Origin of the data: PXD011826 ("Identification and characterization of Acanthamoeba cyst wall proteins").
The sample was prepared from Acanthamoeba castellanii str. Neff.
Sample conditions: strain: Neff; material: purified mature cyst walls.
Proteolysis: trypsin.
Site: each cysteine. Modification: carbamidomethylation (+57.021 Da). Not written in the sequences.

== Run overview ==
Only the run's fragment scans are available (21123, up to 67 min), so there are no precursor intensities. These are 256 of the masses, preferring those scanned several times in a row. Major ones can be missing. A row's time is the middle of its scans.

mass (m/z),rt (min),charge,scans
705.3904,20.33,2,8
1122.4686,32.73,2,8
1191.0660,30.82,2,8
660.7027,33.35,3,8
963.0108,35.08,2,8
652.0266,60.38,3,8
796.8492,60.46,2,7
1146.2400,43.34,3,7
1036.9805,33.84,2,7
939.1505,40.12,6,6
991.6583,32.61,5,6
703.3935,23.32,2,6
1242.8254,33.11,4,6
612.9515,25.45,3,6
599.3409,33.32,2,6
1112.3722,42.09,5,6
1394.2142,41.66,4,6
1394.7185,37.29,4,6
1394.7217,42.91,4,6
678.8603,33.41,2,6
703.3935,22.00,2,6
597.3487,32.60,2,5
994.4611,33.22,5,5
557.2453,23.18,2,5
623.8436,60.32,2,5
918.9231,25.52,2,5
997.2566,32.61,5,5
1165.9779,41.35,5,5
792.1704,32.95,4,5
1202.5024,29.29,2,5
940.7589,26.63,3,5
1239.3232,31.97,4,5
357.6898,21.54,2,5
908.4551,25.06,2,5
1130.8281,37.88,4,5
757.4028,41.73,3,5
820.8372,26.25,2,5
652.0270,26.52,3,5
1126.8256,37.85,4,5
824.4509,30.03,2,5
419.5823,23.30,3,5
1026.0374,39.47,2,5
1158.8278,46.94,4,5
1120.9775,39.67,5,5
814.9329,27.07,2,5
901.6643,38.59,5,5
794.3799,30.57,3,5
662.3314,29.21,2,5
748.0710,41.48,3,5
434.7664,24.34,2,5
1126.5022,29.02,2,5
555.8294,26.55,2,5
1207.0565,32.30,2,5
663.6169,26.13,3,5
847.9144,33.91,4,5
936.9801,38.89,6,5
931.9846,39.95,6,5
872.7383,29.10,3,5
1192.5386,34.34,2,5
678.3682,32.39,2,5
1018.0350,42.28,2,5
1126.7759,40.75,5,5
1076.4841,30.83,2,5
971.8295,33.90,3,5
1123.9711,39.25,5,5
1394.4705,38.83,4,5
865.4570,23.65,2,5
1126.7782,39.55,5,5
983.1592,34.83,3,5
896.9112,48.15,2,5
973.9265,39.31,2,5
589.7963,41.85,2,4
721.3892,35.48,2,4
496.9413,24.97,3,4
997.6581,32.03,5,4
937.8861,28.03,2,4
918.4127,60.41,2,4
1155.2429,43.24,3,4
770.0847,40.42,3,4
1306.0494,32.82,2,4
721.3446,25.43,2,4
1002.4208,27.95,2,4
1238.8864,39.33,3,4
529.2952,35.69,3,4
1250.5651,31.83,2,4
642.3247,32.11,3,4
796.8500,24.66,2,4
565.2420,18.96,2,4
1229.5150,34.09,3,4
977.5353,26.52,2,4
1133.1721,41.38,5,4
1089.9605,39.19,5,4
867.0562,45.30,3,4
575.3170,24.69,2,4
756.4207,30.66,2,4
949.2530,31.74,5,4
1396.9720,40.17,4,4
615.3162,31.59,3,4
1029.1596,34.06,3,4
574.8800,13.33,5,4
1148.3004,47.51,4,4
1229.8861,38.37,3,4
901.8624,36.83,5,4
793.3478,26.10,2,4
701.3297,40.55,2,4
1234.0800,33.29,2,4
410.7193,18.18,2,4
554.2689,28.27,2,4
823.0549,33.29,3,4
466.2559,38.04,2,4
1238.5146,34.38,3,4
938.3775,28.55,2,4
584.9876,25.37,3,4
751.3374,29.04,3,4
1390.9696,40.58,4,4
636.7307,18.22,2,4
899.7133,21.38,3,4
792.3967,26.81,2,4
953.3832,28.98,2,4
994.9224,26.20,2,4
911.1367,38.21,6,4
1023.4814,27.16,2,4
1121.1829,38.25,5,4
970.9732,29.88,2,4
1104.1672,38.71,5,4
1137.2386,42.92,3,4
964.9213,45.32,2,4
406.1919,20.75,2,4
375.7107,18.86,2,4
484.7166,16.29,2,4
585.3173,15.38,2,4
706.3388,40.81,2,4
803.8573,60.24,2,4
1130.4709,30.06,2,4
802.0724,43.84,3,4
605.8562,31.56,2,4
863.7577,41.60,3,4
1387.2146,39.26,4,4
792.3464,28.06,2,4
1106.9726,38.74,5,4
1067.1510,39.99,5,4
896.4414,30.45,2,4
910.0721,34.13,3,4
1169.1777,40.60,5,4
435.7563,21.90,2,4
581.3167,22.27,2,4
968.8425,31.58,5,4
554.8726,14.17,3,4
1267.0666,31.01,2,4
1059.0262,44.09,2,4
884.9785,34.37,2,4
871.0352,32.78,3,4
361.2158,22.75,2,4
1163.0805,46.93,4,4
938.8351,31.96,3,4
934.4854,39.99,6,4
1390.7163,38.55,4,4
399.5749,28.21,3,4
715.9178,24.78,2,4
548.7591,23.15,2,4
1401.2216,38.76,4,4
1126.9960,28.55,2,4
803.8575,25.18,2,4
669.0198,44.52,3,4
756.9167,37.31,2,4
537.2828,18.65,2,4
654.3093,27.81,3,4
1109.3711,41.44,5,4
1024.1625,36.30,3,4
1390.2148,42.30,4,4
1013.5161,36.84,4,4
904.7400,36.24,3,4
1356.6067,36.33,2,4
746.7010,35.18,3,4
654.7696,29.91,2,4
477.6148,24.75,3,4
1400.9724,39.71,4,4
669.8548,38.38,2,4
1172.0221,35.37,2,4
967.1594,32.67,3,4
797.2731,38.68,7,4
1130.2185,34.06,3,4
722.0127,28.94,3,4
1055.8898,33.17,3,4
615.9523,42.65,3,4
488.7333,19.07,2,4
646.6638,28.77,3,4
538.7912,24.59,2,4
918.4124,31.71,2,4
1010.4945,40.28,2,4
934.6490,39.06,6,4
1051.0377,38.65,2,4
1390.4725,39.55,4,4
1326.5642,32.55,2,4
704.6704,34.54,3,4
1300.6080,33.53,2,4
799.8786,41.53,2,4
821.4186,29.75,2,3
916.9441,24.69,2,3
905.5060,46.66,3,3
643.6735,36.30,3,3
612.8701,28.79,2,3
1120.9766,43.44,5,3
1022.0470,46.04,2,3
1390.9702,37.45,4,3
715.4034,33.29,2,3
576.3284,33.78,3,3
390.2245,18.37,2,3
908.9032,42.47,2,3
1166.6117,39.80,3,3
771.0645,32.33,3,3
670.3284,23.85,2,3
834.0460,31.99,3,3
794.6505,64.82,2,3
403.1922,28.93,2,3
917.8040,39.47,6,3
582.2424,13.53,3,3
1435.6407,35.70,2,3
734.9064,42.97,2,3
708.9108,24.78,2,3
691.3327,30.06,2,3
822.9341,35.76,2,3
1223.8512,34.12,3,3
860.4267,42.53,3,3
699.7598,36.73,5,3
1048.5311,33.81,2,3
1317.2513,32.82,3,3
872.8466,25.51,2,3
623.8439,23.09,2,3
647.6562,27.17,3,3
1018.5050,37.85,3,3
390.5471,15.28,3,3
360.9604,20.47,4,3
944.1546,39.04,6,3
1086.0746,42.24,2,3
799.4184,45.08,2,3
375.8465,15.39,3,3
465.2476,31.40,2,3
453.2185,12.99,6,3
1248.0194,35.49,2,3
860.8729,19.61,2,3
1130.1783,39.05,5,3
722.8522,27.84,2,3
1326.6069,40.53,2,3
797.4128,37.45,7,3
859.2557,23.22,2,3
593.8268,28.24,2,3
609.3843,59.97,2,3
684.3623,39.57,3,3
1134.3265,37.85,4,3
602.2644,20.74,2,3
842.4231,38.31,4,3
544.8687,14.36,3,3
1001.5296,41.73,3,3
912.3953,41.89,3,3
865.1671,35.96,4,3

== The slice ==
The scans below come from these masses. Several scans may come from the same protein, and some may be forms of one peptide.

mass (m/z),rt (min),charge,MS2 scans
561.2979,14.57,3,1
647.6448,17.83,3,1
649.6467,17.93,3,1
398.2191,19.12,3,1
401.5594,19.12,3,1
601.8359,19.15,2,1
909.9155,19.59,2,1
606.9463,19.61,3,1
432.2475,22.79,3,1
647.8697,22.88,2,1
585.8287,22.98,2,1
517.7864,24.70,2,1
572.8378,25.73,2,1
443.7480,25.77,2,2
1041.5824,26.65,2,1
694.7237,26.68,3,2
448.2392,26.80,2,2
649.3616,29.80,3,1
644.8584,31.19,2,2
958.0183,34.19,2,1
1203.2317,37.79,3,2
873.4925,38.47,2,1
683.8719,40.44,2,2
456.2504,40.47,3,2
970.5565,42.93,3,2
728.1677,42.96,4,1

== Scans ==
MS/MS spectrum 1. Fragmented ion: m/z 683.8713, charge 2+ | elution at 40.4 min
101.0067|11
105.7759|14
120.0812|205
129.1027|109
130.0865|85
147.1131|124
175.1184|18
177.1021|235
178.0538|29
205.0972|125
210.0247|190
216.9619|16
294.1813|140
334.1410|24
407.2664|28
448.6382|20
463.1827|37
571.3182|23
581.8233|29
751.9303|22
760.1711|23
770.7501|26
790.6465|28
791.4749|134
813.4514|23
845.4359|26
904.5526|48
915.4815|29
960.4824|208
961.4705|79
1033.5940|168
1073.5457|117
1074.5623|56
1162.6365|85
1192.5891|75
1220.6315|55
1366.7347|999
Best match: GFEEIIRDIFK - 99%
Peaks accounted for: 120.08 imm. F, 129.10 y_1-H2O, 130.09 y_1-NH3, 147.11 y_1, 177.10 a_2, 205.10 b_2, 294.18 y_2, 334.14 b_3, 407.27 y_3, 463.18 b_4, 581.82 y_9++, 791.47 y_6, 845.44 b_7, 904.55 y_7, 960.48 b_8, 1033.59 y_8, 1073.55 b_9, 1162.64 y_9, 1220.63 b_10, 1366.73 precursor

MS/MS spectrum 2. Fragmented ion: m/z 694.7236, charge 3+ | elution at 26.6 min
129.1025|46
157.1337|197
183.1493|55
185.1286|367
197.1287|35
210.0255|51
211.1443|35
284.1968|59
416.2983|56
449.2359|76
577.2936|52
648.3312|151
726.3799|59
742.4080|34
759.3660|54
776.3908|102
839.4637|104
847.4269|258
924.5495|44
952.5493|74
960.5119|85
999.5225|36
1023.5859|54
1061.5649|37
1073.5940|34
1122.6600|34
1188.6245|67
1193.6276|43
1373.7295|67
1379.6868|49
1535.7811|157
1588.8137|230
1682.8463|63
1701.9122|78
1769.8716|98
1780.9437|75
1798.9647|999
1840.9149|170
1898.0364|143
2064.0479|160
Best match: AIVPLSQGKDIIAQAQSGTGK - 99%
Peaks accounted for: 129.10 y_1-H2O, 157.13 a_2, 183.15 internal PL-CO, 185.13 b_2, 197.13 internal VP, 211.14 internal PL, 284.20 b_3, 449.24 y_5, 577.29 y_6, 648.33 y_7, 759.37 y_8-NH3, 776.39 y_8, 847.43 y_9, 960.51 y_10, 1073.59 y_11, 1122.66 b_11, 1188.62 y_12, 1373.73 y_14, 1701.91 y_17, 1780.94 y_18-H2O, 1798.96 y_18, 1898.04 y_19

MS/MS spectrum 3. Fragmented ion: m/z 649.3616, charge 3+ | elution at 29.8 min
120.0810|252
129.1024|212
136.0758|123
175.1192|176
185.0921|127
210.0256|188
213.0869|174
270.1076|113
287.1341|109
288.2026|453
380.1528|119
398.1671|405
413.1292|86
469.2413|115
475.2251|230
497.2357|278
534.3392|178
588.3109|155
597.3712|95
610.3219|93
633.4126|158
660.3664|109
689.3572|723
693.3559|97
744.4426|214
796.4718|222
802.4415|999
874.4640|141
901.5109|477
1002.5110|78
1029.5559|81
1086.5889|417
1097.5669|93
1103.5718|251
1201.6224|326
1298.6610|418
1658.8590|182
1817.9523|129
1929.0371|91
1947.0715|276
Best match: KGLALNFVTQDDLKDLR - 99%
Peaks accounted for: 120.08 imm. F, 175.12 y_1, 288.20 y_2, 597.37 b_6, 744.44 b_7, 874.46 y_7, 1002.51 y_8, 1103.57 y_9, 1658.86 b_15, 1817.95 y_16

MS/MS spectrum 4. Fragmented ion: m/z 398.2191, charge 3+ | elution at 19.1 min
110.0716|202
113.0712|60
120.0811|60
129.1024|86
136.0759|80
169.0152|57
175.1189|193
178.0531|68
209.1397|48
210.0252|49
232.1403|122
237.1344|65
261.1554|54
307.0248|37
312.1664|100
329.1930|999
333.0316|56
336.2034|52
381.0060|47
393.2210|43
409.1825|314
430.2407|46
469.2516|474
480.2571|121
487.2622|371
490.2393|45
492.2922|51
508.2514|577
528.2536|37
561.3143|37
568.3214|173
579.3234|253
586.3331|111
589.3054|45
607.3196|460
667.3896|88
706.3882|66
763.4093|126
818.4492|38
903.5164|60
Best match: DGVHVVVGTPGR - 99%
Peaks accounted for: 110.07 imm. H, 175.12 y_1, 209.14 internal VH-CO, 232.14 y_2, 237.13 internal VH, 312.17 y_3-NH3, 329.19 y_3, 336.20 internal VHV, 409.18 b_4, 430.24 y_4, 469.25 y_5-H2O, 480.26 a_5, 487.26 y_5, 490.24 b_5-H2O, 508.25 b_5, 568.32 y_6-H2O, 579.32 a_6, 586.33 y_6, 589.31 b_6-H2O, 607.32 b_6, 667.39 y_7-H2O, 706.39 b_7, 763.41 b_8, 903.52 y_9-H2O

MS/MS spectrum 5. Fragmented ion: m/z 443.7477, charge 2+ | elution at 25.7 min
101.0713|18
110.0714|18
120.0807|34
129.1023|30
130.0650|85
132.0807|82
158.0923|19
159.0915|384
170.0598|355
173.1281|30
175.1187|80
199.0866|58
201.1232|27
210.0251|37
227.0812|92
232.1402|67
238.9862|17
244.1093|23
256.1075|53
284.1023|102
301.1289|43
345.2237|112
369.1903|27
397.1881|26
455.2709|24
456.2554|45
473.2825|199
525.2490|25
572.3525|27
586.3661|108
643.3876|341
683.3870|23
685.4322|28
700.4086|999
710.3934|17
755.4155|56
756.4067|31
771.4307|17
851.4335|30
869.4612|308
Best match: WGGLQLGR - 99%
Peaks accounted for: 101.07 imm. Q, 158.09 y_1-NH3, 159.09 imm. W, 175.12 y_1, 232.14 y_2, 244.11 b_2, 301.13 b_3, 345.22 y_3, 455.27 y_4-H2O, 456.26 y_4-NH3, 473.28 y_4, 525.25 b_5-NH3, 586.37 y_5, 643.39 y_6, 683.39 y_7-NH3, 700.41 y_7

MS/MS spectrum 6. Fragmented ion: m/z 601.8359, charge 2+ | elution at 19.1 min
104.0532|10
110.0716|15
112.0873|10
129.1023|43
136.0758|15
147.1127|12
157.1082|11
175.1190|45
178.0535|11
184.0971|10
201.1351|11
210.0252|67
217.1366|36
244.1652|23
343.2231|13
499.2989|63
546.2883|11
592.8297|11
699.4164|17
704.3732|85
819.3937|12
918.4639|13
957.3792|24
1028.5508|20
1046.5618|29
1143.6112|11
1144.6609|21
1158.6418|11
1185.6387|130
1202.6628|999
Best match: RKVDWLTER - 99%
Peaks accounted for: 112.09 imm. R-NH3, 157.11 y_1-H2O, 175.12 y_1, 499.30 b_4, 592.83 precursor-H2O++, 704.37 y_5, 819.39 y_6, 918.46 y_7, 1028.55 b_8, 1046.56 y_8, 1202.66 precursor

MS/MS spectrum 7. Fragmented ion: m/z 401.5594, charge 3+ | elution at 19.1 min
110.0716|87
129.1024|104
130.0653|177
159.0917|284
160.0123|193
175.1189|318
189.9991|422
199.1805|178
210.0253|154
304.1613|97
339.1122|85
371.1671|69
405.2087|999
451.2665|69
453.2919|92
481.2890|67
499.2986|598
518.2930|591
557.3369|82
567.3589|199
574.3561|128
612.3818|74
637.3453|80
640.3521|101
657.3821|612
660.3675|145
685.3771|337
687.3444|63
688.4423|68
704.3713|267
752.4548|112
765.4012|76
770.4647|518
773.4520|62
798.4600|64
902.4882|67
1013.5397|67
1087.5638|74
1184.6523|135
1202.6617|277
Same neutral mass as scan 6, in a different charge state and at about the same time. Shared peaks include that scan's b_4, y_1 and y_5.
Best match: RKVDWLTER - 99%
Peaks accounted for: 159.09 imm. W, 175.12 y_1, 304.16 y_2, 405.21 y_3, 481.29 b_4-H2O, 499.30 b_4, 518.29 y_4, 657.38 a_5, 685.38 b_5, 687.34 y_5-NH3, 704.37 y_5, 770.46 a_6, 798.46 b_6, 1202.66 precursor

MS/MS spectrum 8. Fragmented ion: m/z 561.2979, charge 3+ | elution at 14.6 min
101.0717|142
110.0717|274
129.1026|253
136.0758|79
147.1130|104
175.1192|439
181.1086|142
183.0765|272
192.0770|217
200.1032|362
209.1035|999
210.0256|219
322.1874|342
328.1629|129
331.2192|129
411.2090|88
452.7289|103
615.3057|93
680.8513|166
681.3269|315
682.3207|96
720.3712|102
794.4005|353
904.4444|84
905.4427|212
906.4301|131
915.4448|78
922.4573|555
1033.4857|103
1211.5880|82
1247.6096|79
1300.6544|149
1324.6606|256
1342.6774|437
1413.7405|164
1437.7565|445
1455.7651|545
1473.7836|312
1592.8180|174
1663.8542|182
Best match: AHILTGGTRVDDDRR - 70%
Peaks accounted for: 110.07 imm. H, 175.12 y_1, 181.11 a_2, 209.10 b_2, 322.19 b_3, 331.22 y_2, 615.31 y_11-H2O++, 680.85 y_12++, 1247.61 y_11, 1342.68 y_12-H2O, 1455.77 y_13-H2O, 1473.78 y_13, 1592.82 y_14-H2O

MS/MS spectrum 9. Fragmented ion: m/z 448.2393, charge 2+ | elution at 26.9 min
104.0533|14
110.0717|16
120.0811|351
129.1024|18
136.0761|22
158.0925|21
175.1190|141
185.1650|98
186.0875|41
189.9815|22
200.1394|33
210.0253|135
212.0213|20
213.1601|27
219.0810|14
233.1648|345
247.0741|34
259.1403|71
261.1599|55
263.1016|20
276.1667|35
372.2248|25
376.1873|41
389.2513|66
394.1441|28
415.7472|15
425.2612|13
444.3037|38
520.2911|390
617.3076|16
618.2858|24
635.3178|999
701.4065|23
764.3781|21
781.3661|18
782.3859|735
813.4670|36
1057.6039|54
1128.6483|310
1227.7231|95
Best match: IFDMITR - 99%
Peaks accounted for: 104.05 imm. M, 120.08 imm. F, 158.09 y_1-NH3, 175.12 y_1, 219.08 internal DM-CO, 233.16 a_2, 247.07 internal DM, 259.14 y_2-NH3, 261.16 b_2, 263.10 internal FD, 276.17 y_2, 372.22 y_3-NH3, 376.19 b_3, 389.25 y_3, 394.14 internal FDM, 520.29 y_4, 617.31 y_5-H2O, 618.29 y_5-NH3, 635.32 y_5, 764.38 y_6-H2O, 782.39 y_6

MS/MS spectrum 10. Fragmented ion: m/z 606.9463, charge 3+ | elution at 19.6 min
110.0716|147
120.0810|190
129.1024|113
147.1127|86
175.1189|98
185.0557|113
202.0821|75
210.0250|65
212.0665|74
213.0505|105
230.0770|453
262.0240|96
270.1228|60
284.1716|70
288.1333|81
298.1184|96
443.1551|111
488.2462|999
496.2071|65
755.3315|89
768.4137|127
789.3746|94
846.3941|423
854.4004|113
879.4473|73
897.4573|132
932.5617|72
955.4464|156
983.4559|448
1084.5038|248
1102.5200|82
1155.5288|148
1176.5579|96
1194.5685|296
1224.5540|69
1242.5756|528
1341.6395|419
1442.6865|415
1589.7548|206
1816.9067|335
Best match: DNFTVSATHGSVDPSER - 99%
Peaks accounted for: 110.07 imm. H, 120.08 imm. F, 175.12 y_1, 202.08 a_2, 212.07 b_2-H2O, 213.05 b_2-NH3, 230.08 b_2, 488.25 y_4, 789.37 y_7, 846.39 y_8, 983.46 y_9, 1084.50 y_10, 1155.53 y_11, 1224.55 y_12-H2O, 1242.58 y_12, 1341.64 y_13, 1442.69 y_14, 1589.75 y_15

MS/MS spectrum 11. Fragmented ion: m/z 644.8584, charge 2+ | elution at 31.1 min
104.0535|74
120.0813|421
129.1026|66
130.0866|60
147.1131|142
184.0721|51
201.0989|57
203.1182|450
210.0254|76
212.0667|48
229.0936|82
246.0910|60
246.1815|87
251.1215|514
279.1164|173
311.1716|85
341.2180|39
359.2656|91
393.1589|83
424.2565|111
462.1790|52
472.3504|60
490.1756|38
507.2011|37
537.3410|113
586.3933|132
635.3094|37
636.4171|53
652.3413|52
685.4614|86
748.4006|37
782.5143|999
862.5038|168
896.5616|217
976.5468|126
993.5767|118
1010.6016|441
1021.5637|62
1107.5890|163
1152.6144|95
Best match: FMNNPVNILVK - 99%
Peaks accounted for: 104.05 imm. M, 120.08 imm. F, 129.10 y_1-H2O, 130.09 y_1-NH3, 147.11 y_1, 201.10 internal NN-CO, 229.09 internal NN, 246.09 internal MN, 246.18 y_2, 251.12 a_2, 279.12 b_2, 311.17 internal NPV, 341.22 internal NIL, 359.27 y_3, 393.16 b_3, 424.26 internal PVNI, 472.35 y_4, 490.18 b_4-NH3, 507.20 b_4, 537.34 internal PVNIL, 586.39 y_5, 685.46 y_6, 782.51 y_7, 896.56 y_8, 993.58 y_9-NH3, 1010.60 y_9

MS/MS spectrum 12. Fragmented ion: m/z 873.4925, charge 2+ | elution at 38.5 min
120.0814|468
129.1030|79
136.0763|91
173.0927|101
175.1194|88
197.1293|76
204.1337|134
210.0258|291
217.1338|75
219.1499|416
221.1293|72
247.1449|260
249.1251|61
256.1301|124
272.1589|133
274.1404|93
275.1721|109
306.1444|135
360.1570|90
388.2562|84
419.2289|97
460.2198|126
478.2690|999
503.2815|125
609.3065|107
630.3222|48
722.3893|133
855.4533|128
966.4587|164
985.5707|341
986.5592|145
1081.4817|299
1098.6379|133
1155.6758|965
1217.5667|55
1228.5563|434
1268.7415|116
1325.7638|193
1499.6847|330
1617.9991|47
Best match: TATFGIGILQQIDLAGK - 99%
Peaks accounted for: 120.08 imm. F, 129.10 y_1-H2O, 173.09 b_2, 204.13 y_2, 221.13 internal TF-CO, 249.13 internal TF, 256.13 b_3-H2O, 274.14 b_3, 275.17 y_3, 306.14 internal TFG, 388.26 y_4, 419.23 internal TFGI, 460.22 b_5-H2O, 503.28 y_5, 630.32 b_7-H2O, 855.45 y_8-NH3, 985.57 y_9, 1155.68 y_11
Probably mixed in: FVTGLFDEDLMPSFK [z=2] - 247.14 b_2, 478.27 y_4, 609.31 y_5, 722.39 y_6, 966.46 y_8, 1081.48 y_9, 1228.56 y_10

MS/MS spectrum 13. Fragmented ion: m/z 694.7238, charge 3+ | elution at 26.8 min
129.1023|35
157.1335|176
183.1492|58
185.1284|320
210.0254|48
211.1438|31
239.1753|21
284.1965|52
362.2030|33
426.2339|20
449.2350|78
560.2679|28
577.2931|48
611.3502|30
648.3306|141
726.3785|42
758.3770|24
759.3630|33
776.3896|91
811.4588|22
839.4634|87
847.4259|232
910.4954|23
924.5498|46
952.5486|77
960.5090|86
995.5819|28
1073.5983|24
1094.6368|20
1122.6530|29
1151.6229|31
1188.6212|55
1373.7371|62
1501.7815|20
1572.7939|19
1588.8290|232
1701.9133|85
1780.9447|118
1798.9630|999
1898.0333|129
The same precursor as scan 2 and at about the same time. The peaks in common include that scan's y_9, y_10, y_11, y_12, y_14, y_17, y_18 and y_19.
Best match: AIVPLSQGKDIIAQAQSGTGK - 99%
Peaks accounted for: 129.10 y_1-H2O, 157.13 a_2, 183.15 internal PL-CO, 185.13 b_2, 211.14 internal PL, 284.20 b_3, 362.20 y_4, 426.23 internal PLSQ, 449.24 y_5, 560.27 y_6-NH3, 577.29 y_6, 611.35 internal PLSQGK, 648.33 y_7, 758.38 y_8-H2O, 759.36 y_8-NH3, 776.39 y_8, 847.43 y_9, 960.51 y_10, 1073.60 y_11, 1122.65 b_11, 1188.62 y_12, 1373.74 y_14, 1588.83 y_16, 1701.91 y_17, 1780.94 y_18-H2O, 1798.96 y_18, 1898.03 y_19

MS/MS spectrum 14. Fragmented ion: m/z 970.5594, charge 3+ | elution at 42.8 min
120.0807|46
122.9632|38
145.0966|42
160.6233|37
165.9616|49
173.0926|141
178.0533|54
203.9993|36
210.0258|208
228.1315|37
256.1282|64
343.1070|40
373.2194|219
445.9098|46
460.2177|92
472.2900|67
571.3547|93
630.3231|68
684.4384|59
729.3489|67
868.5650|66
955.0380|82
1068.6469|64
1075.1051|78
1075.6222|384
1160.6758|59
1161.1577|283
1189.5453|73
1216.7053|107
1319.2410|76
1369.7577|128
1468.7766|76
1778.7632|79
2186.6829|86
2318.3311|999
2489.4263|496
Best match: TATFGIGILQQIDLAGKDAQALIVVPTR - 90%
Peaks accounted for: 120.08 imm. F, 145.10 a_2, 173.09 b_2, 228.13 y_4-NH3++, 256.13 b_3-H2O, 373.22 y_3, 460.22 b_5-H2O, 472.29 y_4, 571.35 y_5, 630.32 b_7-H2O, 684.44 y_6, 868.57 y_8, 1075.11 y_20++, 1161.16 b_23-H2O++, 1216.71 y_23++, 2489.43 y_24

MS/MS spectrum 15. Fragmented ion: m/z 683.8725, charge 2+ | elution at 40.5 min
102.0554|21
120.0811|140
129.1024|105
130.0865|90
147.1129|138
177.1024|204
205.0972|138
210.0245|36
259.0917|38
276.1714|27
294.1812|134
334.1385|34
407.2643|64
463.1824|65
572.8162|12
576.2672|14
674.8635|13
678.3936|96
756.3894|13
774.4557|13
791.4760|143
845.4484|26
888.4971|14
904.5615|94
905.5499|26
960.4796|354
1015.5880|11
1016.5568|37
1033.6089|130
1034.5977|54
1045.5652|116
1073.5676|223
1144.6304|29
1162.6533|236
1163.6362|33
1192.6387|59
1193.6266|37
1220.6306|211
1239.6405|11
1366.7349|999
Same precursor as scan 1 and at about the same time. Shared peaks include that scan's b_10, y_1, y_2, y_3, y_6, y_7, y_8 and y_9.
Best match: GFEEIIRDIFK - 99%
Peaks accounted for: 102.06 imm. E, 120.08 imm. F, 129.10 y_1-H2O, 130.09 y_1-NH3, 147.11 y_1, 177.10 a_2, 205.10 b_2, 259.09 internal EE, 276.17 y_2-H2O, 294.18 y_2, 334.14 b_3, 407.26 y_3, 463.18 b_4, 572.82 y_9-H2O++, 576.27 b_5, 674.86 precursor-H2O++, 678.39 y_5, 774.46 y_6-NH3, 791.48 y_6, 845.45 b_7, 904.56 y_7, 960.48 b_8, 1015.59 y_8-H2O, 1033.61 y_8, 1045.57 a_9, 1073.57 b_9, 1144.63 y_9-H2O, 1162.65 y_9, 1192.64 a_10, 1220.63 b_10, 1366.73 precursor

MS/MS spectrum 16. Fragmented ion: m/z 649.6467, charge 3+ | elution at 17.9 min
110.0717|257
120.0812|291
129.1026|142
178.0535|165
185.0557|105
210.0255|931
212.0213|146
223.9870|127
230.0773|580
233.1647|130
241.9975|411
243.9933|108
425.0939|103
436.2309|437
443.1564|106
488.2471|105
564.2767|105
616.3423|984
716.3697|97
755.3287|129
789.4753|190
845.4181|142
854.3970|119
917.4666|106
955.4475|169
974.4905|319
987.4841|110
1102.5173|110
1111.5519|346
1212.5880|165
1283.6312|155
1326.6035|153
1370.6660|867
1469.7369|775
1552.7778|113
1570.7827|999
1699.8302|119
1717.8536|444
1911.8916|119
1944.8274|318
Compared with scan 10, the neutral mass is about 128.10 Da heavier. Recurring here: that scan's b_2. Shifted by that mass: scan 10's y_4 to 616.34 (y_5 here), y_7 to 917.47 (y_8 here), y_8 to 974.49 (y_9 here), y_9 to 1111.55 (y_10 here), y_10 to 1212.59 (y_11 here).
Best match: DNFTVSATHGSVDPSERK - 99%
Peaks accounted for: 110.07 imm. H, 120.08 imm. F, 129.10 y_1-H2O, 230.08 b_2, 616.34 y_5, 917.47 y_8, 974.49 y_9, 1111.55 y_10, 1212.59 y_11, 1283.63 y_12, 1370.67 y_13, 1469.74 y_14, 1552.78 y_15-H2O, 1570.78 y_15, 1699.83 y_16-H2O, 1717.85 y_16

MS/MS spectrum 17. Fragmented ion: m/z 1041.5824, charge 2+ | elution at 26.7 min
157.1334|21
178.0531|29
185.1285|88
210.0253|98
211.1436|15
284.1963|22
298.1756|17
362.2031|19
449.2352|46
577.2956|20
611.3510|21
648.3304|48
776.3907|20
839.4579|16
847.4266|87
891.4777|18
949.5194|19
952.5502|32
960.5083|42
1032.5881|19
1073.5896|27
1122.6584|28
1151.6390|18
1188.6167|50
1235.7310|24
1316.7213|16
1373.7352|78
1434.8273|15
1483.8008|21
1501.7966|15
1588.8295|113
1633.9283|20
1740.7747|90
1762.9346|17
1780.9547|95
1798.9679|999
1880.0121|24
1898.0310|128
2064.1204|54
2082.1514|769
The same neutral mass as scan 13, at another charge and at about the same time. Shared peaks include scan 13's y_9, y_10, y_11, y_12, y_14, y_16, y_18 and y_19.
Best match: AIVPLSQGKDIIAQAQSGTGK - 99%
Peaks accounted for: 157.13 a_2, 185.13 b_2, 211.14 internal PL, 284.20 b_3, 298.18 internal PLS, 362.20 y_4, 449.24 y_5, 577.30 y_6, 611.35 internal PLSQGK, 648.33 y_7, 776.39 y_8, 847.43 y_9, 891.48 y_18-NH3++, 949.52 y_19++, 960.51 y_10, 1073.59 y_11, 1122.66 b_11, 1188.62 y_12, 1235.73 b_12, 1316.72 y_13, 1373.74 y_14, 1434.83 b_14, 1501.80 y_15, 1588.83 y_16, 1633.93 b_16, 1780.95 y_18-H2O, 1798.97 y_18, 1880.01 y_19-H2O, 1898.03 y_19, 2082.15 precursor

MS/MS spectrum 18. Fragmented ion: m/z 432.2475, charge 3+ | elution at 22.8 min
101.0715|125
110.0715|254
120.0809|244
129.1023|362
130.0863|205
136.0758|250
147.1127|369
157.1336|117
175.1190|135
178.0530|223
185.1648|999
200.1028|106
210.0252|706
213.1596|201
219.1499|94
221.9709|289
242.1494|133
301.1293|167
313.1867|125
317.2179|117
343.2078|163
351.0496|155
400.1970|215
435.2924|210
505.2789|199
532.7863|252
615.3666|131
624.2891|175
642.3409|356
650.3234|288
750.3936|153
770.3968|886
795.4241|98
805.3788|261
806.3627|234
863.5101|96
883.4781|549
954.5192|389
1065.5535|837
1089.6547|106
Best match: VIQALGAHMNIK - 99%
Peaks accounted for: 101.07 imm. Q, 110.07 imm. H, 129.10 y_1-H2O, 130.09 y_1-NH3, 147.11 y_1, 185.16 a_2, 200.10 internal QA, 213.16 b_2, 242.15 internal IQ, 313.19 internal IQA, 505.28 y_4, 642.34 y_5, 770.40 y_7, 883.48 y_8, 954.52 y_9, 1065.55 y_10-NH3

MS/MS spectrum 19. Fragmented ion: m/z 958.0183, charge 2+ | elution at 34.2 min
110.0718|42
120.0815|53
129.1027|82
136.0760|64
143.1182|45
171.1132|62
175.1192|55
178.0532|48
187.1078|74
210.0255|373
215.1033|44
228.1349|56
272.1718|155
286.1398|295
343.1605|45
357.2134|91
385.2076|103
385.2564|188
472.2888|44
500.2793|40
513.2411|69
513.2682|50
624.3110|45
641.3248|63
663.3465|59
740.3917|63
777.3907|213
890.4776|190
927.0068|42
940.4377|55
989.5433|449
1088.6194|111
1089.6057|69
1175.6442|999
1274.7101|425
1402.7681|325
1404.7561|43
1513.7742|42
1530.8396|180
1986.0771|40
Best match: GIDVQQVSVVINYDLPR - 99%
Peaks accounted for: 136.08 imm. Y, 143.12 a_2, 171.11 b_2, 175.12 y_1, 187.11 internal VS, 215.10 internal DV, 228.13 internal VQ, 272.17 y_2, 286.14 b_3, 343.16 internal DVQ, 357.21 a_4, 385.21 b_4, 385.26 y_3, 500.28 y_4, 513.27 b_5, 641.32 b_6, 663.35 y_5, 740.39 b_7, 777.39 y_6, 890.48 y_7, 989.54 y_8, 1088.62 y_9, 1175.64 y_10, 1274.71 y_11, 1402.77 y_12, 1530.84 y_13

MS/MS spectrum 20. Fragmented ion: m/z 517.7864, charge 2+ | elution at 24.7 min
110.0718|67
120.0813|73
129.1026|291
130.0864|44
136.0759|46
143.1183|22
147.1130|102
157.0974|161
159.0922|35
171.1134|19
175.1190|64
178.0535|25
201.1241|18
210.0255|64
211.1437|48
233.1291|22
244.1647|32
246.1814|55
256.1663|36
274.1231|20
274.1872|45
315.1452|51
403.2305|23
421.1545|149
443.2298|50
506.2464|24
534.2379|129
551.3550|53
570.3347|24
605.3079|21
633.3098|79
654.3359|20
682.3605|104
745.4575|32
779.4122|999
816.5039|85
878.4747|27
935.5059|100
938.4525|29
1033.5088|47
Best match: VGVPYCIVK - 99%
Peaks accounted for: 129.10 a_2, 130.09 y_1-NH3, 136.08 imm. Y, 147.11 y_1, 157.10 b_2, 246.18 y_2, 256.17 b_3, 274.12 internal CI, 421.15 internal PYC, 534.24 internal PYCI, 633.31 internal PYCIV, 682.36 y_5, 779.41 y_6, 878.47 y_7, 935.51 y_8

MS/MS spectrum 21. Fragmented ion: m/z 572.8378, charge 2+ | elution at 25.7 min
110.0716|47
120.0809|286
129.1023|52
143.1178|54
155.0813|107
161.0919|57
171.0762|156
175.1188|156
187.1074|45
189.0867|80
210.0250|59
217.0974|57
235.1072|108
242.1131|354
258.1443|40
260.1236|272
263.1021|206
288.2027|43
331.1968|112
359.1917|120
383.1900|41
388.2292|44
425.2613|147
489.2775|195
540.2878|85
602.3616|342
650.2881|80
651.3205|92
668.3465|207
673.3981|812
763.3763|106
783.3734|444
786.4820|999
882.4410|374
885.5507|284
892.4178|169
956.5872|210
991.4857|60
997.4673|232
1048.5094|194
Best match: TSAVLAITNVR - 99%
Peaks accounted for: 161.09 a_2, 171.08 b_2-H2O, 175.12 y_1, 189.09 b_2, 242.11 b_3-H2O, 258.14 internal SAV, 260.12 b_3, 331.20 a_4, 359.19 b_4, 388.23 y_3, 489.28 y_4, 602.36 y_5, 673.40 y_6, 786.48 y_7, 885.55 y_8, 956.59 y_9

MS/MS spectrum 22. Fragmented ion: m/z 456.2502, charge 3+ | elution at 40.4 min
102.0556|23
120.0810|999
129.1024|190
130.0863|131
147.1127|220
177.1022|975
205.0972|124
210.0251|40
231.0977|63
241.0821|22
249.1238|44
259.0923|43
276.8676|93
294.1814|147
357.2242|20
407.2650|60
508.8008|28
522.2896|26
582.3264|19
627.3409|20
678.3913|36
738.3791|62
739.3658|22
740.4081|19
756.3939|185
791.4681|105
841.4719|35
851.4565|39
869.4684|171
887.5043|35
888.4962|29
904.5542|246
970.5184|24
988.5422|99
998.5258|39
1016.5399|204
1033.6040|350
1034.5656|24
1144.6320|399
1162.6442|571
The same neutral mass as scan 1, at another charge and at about the same time. Recurring here: that scan's b_2, y_1, y_2, y_3, y_6, y_7, y_8 and y_9.
Best match: GFEEIIRDIFK - 99%
Peaks accounted for: 102.06 imm. E, 120.08 imm. F, 129.10 y_1-H2O, 130.09 y_1-NH3, 147.11 y_1, 177.10 a_2, 205.10 b_2, 231.10 internal EE-CO, 241.08 internal EE-H2O, 259.09 internal EE, 294.18 y_2, 407.27 y_3, 522.29 y_4, 678.39 y_5, 791.47 y_6, 904.55 y_7, 1033.60 y_8, 1144.63 y_9-H2O, 1162.64 y_9

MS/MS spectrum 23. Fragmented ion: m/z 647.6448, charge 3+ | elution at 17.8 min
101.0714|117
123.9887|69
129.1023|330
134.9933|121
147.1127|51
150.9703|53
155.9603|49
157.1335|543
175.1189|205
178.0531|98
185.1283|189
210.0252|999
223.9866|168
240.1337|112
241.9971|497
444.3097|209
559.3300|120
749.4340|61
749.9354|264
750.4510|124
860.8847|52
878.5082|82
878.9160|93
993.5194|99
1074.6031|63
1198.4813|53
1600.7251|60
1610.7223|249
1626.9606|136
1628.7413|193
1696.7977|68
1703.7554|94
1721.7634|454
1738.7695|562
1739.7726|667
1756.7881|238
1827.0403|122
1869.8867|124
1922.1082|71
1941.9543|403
Best match: AIQENYNDRYDDLRR - 99%
Peaks accounted for: 101.07 imm. Q, 157.13 a_2, 175.12 y_1, 185.13 b_2, 444.31 y_3, 559.33 y_4, 878.92 y_13++, 993.52 y_7, 1610.72 b_13, 1628.74 y_12, 1738.77 y_13-H2O, 1739.77 y_13-NH3, 1756.79 y_13, 1869.89 y_14

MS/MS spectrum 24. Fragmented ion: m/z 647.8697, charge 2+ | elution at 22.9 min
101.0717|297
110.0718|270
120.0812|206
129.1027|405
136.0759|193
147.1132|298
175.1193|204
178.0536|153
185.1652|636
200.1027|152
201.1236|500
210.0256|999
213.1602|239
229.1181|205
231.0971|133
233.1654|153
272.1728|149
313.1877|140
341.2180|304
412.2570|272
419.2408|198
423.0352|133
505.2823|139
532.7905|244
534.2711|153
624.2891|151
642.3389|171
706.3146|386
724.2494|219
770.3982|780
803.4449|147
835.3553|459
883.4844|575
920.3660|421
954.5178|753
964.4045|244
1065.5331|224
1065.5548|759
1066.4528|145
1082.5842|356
Same neutral mass as scan 18, at another charge and at about the same time. The peaks in common include scan 18's b_2, y_1, y_4, y_5, y_7, y_8 and y_9.
Best match: VIQALGAHMNIK - 99%
Peaks accounted for: 101.07 imm. Q, 110.07 imm. H, 129.10 y_1-H2O, 147.11 y_1, 185.17 a_2, 200.10 internal QA, 213.16 b_2, 313.19 internal IQA, 341.22 b_3, 412.26 b_4, 505.28 y_4, 642.34 y_5, 770.40 y_7, 883.48 y_8, 954.52 y_9, 1065.55 y_10-NH3, 1082.58 y_10

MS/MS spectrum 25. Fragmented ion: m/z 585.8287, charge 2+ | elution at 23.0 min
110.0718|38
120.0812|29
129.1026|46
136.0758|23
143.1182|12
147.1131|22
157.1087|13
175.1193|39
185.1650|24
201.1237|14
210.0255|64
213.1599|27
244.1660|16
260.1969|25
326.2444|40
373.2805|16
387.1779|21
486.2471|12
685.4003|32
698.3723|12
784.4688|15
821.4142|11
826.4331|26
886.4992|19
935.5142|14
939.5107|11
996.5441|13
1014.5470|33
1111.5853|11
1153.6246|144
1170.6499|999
Best match: RQWGGLQLGR - 90%
Peaks accounted for: 157.11 y_1-H2O, 175.12 y_1, 698.37 b_6, 826.43 b_7, 886.50 y_8, 939.51 b_8, 996.54 b_9, 1014.55 y_9, 1170.65 precursor

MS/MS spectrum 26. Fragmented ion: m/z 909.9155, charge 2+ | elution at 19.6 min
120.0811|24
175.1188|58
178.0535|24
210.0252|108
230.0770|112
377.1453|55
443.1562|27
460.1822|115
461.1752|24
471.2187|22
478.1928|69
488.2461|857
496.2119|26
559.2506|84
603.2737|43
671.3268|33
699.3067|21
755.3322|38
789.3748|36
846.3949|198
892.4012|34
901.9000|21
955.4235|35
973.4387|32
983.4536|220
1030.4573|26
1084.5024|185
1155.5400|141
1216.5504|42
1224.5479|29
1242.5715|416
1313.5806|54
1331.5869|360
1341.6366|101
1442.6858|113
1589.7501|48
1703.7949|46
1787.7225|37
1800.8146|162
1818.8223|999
Same neutral mass as scan 10, at another charge and at about the same time. Shared peaks include scan 10's y_8, y_9, y_10, y_11, y_12, y_13, y_14 and y_15.
Best match: DNFTVSATHGSVDPSER - 99%
Peaks accounted for: 120.08 imm. F, 175.12 y_1, 230.08 b_2, 377.15 b_3, 460.18 b_4-H2O, 471.22 y_4-NH3, 478.19 b_4, 488.25 y_4, 559.25 b_11++, 603.27 y_5, 671.33 y_13++, 789.37 y_7, 846.39 y_8, 955.42 b_9-H2O, 973.44 b_9, 983.45 y_9, 1030.46 b_10, 1084.50 y_10, 1155.54 y_11, 1216.55 b_12, 1242.57 y_12, 1313.58 b_13-H2O, 1331.59 b_13, 1341.64 y_13, 1442.69 y_14, 1589.75 y_15, 1703.79 y_16, 1818.82 precursor

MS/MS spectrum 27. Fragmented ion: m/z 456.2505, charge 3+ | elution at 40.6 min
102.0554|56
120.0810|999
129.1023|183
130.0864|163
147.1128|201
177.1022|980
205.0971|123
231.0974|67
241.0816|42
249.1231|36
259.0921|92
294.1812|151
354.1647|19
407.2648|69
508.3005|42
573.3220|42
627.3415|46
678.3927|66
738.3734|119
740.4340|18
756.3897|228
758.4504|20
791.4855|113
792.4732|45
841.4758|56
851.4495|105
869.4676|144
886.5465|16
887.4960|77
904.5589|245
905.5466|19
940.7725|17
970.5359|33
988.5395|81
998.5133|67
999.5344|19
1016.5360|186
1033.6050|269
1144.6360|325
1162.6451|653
The same neutral mass as scan 15, in a different charge state and at about the same time. Shared peaks include that scan's b_2, y_1, y_2, y_3, y_5, y_7, y_8 and y_9.
Best match: GFEEIIRDIFK - 99%
Peaks accounted for: 102.06 imm. E, 120.08 imm. F, 129.10 y_1-H2O, 130.09 y_1-NH3, 147.11 y_1, 177.10 a_2, 205.10 b_2, 231.10 internal EE-CO, 241.08 internal EE-H2O, 259.09 internal EE, 294.18 y_2, 407.26 y_3, 508.30 y_8-H2O++, 678.39 y_5, 886.55 y_7-H2O, 904.56 y_7, 1033.61 y_8, 1144.64 y_9-H2O, 1162.65 y_9

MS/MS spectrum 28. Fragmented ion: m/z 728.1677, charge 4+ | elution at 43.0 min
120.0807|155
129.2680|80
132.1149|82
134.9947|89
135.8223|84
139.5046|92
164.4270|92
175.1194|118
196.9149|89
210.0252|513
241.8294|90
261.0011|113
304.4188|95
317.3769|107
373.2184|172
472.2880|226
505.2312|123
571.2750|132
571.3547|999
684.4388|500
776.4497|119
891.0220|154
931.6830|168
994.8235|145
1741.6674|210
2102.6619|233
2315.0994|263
The same neutral mass as scan 14, in a different charge state and at about the same time. The peaks in common include scan 14's y_3, y_4, y_5 and y_6.
Best match: TATFGIGILQQIDLAGKDAQALIVVPTR - 60%
Peaks accounted for: 120.08 imm. F, 175.12 y_1, 373.22 y_3, 472.29 y_4, 571.35 y_5, 684.44 y_6

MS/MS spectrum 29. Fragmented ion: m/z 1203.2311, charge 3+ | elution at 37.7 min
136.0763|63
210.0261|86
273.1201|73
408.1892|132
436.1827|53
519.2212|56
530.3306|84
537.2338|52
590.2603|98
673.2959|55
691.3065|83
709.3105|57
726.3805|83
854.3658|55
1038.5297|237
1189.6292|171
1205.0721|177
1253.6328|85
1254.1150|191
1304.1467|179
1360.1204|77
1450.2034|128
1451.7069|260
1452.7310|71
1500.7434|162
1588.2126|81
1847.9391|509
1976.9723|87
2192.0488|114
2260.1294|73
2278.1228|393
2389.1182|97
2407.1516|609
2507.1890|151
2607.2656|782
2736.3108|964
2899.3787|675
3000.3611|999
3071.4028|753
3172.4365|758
Best match: no reliable match

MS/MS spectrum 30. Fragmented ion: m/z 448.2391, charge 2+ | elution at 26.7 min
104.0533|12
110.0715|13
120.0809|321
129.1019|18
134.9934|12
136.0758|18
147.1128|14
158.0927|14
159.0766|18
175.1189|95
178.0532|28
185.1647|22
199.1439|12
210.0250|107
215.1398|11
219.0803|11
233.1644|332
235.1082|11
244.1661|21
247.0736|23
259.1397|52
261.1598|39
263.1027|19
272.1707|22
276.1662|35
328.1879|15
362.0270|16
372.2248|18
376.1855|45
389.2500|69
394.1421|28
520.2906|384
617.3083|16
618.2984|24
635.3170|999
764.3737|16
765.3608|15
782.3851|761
The same precursor as scan 9 and at about the same time. The peaks in common include that scan's b_2, b_3, y_1, y_2, y_3, y_4, y_5 and y_6.
Best match: IFDMITR - 99%
Peaks accounted for: 104.05 imm. M, 120.08 imm. F, 158.09 y_1-NH3, 175.12 y_1, 215.14 internal IT, 219.08 internal DM-CO, 233.16 a_2, 235.11 internal FD-CO, 247.07 internal DM, 259.14 y_2-NH3, 261.16 b_2, 263.10 internal FD, 276.17 y_2, 372.22 y_3-NH3, 376.19 b_3, 389.25 y_3, 394.14 internal FDM, 520.29 y_4, 617.31 y_5-H2O, 635.32 y_5, 764.37 y_6-H2O, 765.36 y_6-NH3, 782.39 y_6

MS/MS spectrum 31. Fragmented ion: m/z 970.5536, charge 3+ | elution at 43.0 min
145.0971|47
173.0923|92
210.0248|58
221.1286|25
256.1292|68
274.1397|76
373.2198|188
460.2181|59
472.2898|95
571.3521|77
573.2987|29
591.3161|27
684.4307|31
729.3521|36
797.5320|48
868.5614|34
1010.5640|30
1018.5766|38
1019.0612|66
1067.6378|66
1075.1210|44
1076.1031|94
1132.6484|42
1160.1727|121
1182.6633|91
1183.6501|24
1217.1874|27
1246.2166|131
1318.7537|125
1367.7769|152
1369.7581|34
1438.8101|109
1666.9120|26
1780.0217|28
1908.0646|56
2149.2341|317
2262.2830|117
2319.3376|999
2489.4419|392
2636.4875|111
Same precursor as scan 14 and at about the same time. Recurring here: that scan's b_2, y_3, y_4, y_5, y_6, y_8, y_20++ and y_24.
Best match: TATFGIGILQQIDLAGKDAQALIVVPTR - 99%
Peaks accounted for: 145.10 a_2, 173.09 b_2, 256.13 b_3-H2O, 274.14 b_3, 373.22 y_3, 460.22 b_5-H2O, 472.29 y_4, 571.35 y_5, 573.30 b_6-H2O, 591.32 b_6, 684.43 y_6, 797.53 y_7, 868.56 y_8, 1018.58 y_19++, 1067.64 y_10, 1075.12 y_20++, 1160.17 y_22++, 1182.66 y_11, 1318.75 y_25++, 1367.78 y_13, 1438.81 y_14, 1780.02 y_17, 1908.06 y_18, 2149.23 y_20, 2262.28 y_21, 2319.34 y_22, 2489.44 y_24, 2636.49 y_25

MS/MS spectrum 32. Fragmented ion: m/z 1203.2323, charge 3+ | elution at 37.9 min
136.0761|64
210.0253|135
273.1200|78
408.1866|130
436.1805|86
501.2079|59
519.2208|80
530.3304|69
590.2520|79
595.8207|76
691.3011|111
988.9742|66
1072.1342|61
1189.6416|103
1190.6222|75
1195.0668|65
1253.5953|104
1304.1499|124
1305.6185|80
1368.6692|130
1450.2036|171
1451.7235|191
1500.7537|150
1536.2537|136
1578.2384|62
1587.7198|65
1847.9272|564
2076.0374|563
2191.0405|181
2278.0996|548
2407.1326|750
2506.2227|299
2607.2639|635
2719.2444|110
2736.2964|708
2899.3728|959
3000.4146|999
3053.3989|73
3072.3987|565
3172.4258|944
Best match: none found

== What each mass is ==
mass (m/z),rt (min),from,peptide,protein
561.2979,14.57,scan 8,AHILTGGTRVDDDRR (uncertain),"RNA helicase (L8H7J0), if the peptide is right"
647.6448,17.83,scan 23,AIQENYNDRYDDLRR,60S ribosomal protein L7a (L8GNH8)
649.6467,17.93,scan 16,DNFTVSATHGSVDPSERK,RNA helicase (L8H7J0)
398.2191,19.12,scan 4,DGVHVVVGTPGR,RNA helicase (L8H7J0)
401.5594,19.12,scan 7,RKVDWLTER,RNA helicase (L8H7J0)
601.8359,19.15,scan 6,RKVDWLTER,RNA helicase (L8H7J0)
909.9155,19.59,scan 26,DNFTVSATHGSVDPSER,RNA helicase (L8H7J0)
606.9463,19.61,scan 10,DNFTVSATHGSVDPSER,RNA helicase (L8H7J0)
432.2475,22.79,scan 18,VIQALGAHMNIK,RNA helicase (L8H7J0)
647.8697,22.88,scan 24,VIQALGAHMNIK,RNA helicase (L8H7J0)
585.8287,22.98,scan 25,RQWGGLQLGR,60S ribosomal protein L7a (L8GNH8)
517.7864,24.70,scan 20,VGVPYCIVK,60S ribosomal protein L7a (L8GNH8)
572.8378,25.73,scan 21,TSAVLAITNVR,60S ribosomal protein L7a (L8GNH8)
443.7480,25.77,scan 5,WGGLQLGR,60S ribosomal protein L7a (L8GNH8)
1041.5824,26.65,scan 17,AIVPLSQGKDIIAQAQSGTGK,RNA helicase (L8H7J0)
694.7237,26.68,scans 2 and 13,AIVPLSQGKDIIAQAQSGTGK,RNA helicase (L8H7J0)
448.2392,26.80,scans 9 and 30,IFDMITR,RNA helicase (L8H7J0)
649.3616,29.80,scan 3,KGLALNFVTQDDLKDLR,RNA helicase (L8H7J0)
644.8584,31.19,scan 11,FMNNPVNILVK,RNA helicase (L8H7J0)
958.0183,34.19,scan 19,GIDVQQVSVVINYDLPR,RNA helicase (L8H7J0)
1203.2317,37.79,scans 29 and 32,unknown,-
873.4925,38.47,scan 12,TATFGIGILQQIDLAGK,RNA helicase (L8H7J0)
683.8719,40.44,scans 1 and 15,GFEEIIRDIFK,RNA helicase (L8H7J0)
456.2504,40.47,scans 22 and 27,GFEEIIRDIFK,RNA helicase (L8H7J0)
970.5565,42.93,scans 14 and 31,TATFGIGILQQIDLAGKDAQALIVVPTR,RNA helicase (L8H7J0)
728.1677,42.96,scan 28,TATFGIGILQQIDLAGKDAQALIVVPTR (uncertain),"RNA helicase (L8H7J0), if the peptide is right"

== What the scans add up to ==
- Scans 1, 2, 3, 4, 6, 7, 9, 10, 11, 12, 13, 14, 15, 16, 17, 18, 19, 22, 24, 26, 27, 30 and 31: 13 peptides of RNA helicase (ACA1_054340, L8H7J0). These scans cover residues 69-117, 126-137, 156-174, 197-207, 233-243, 289-297, 301-318, 341-357 and 375-391 of its 412 residues. Scans 8 and 28 may belong here too.
- Scans 5, 20, 21, 23 and 25: 5 peptides of 60S ribosomal protein L7a (ACA1_271300, L8GNH8). These scans cover residues 198-206, 219-229 and 242-265 of its 282 residues.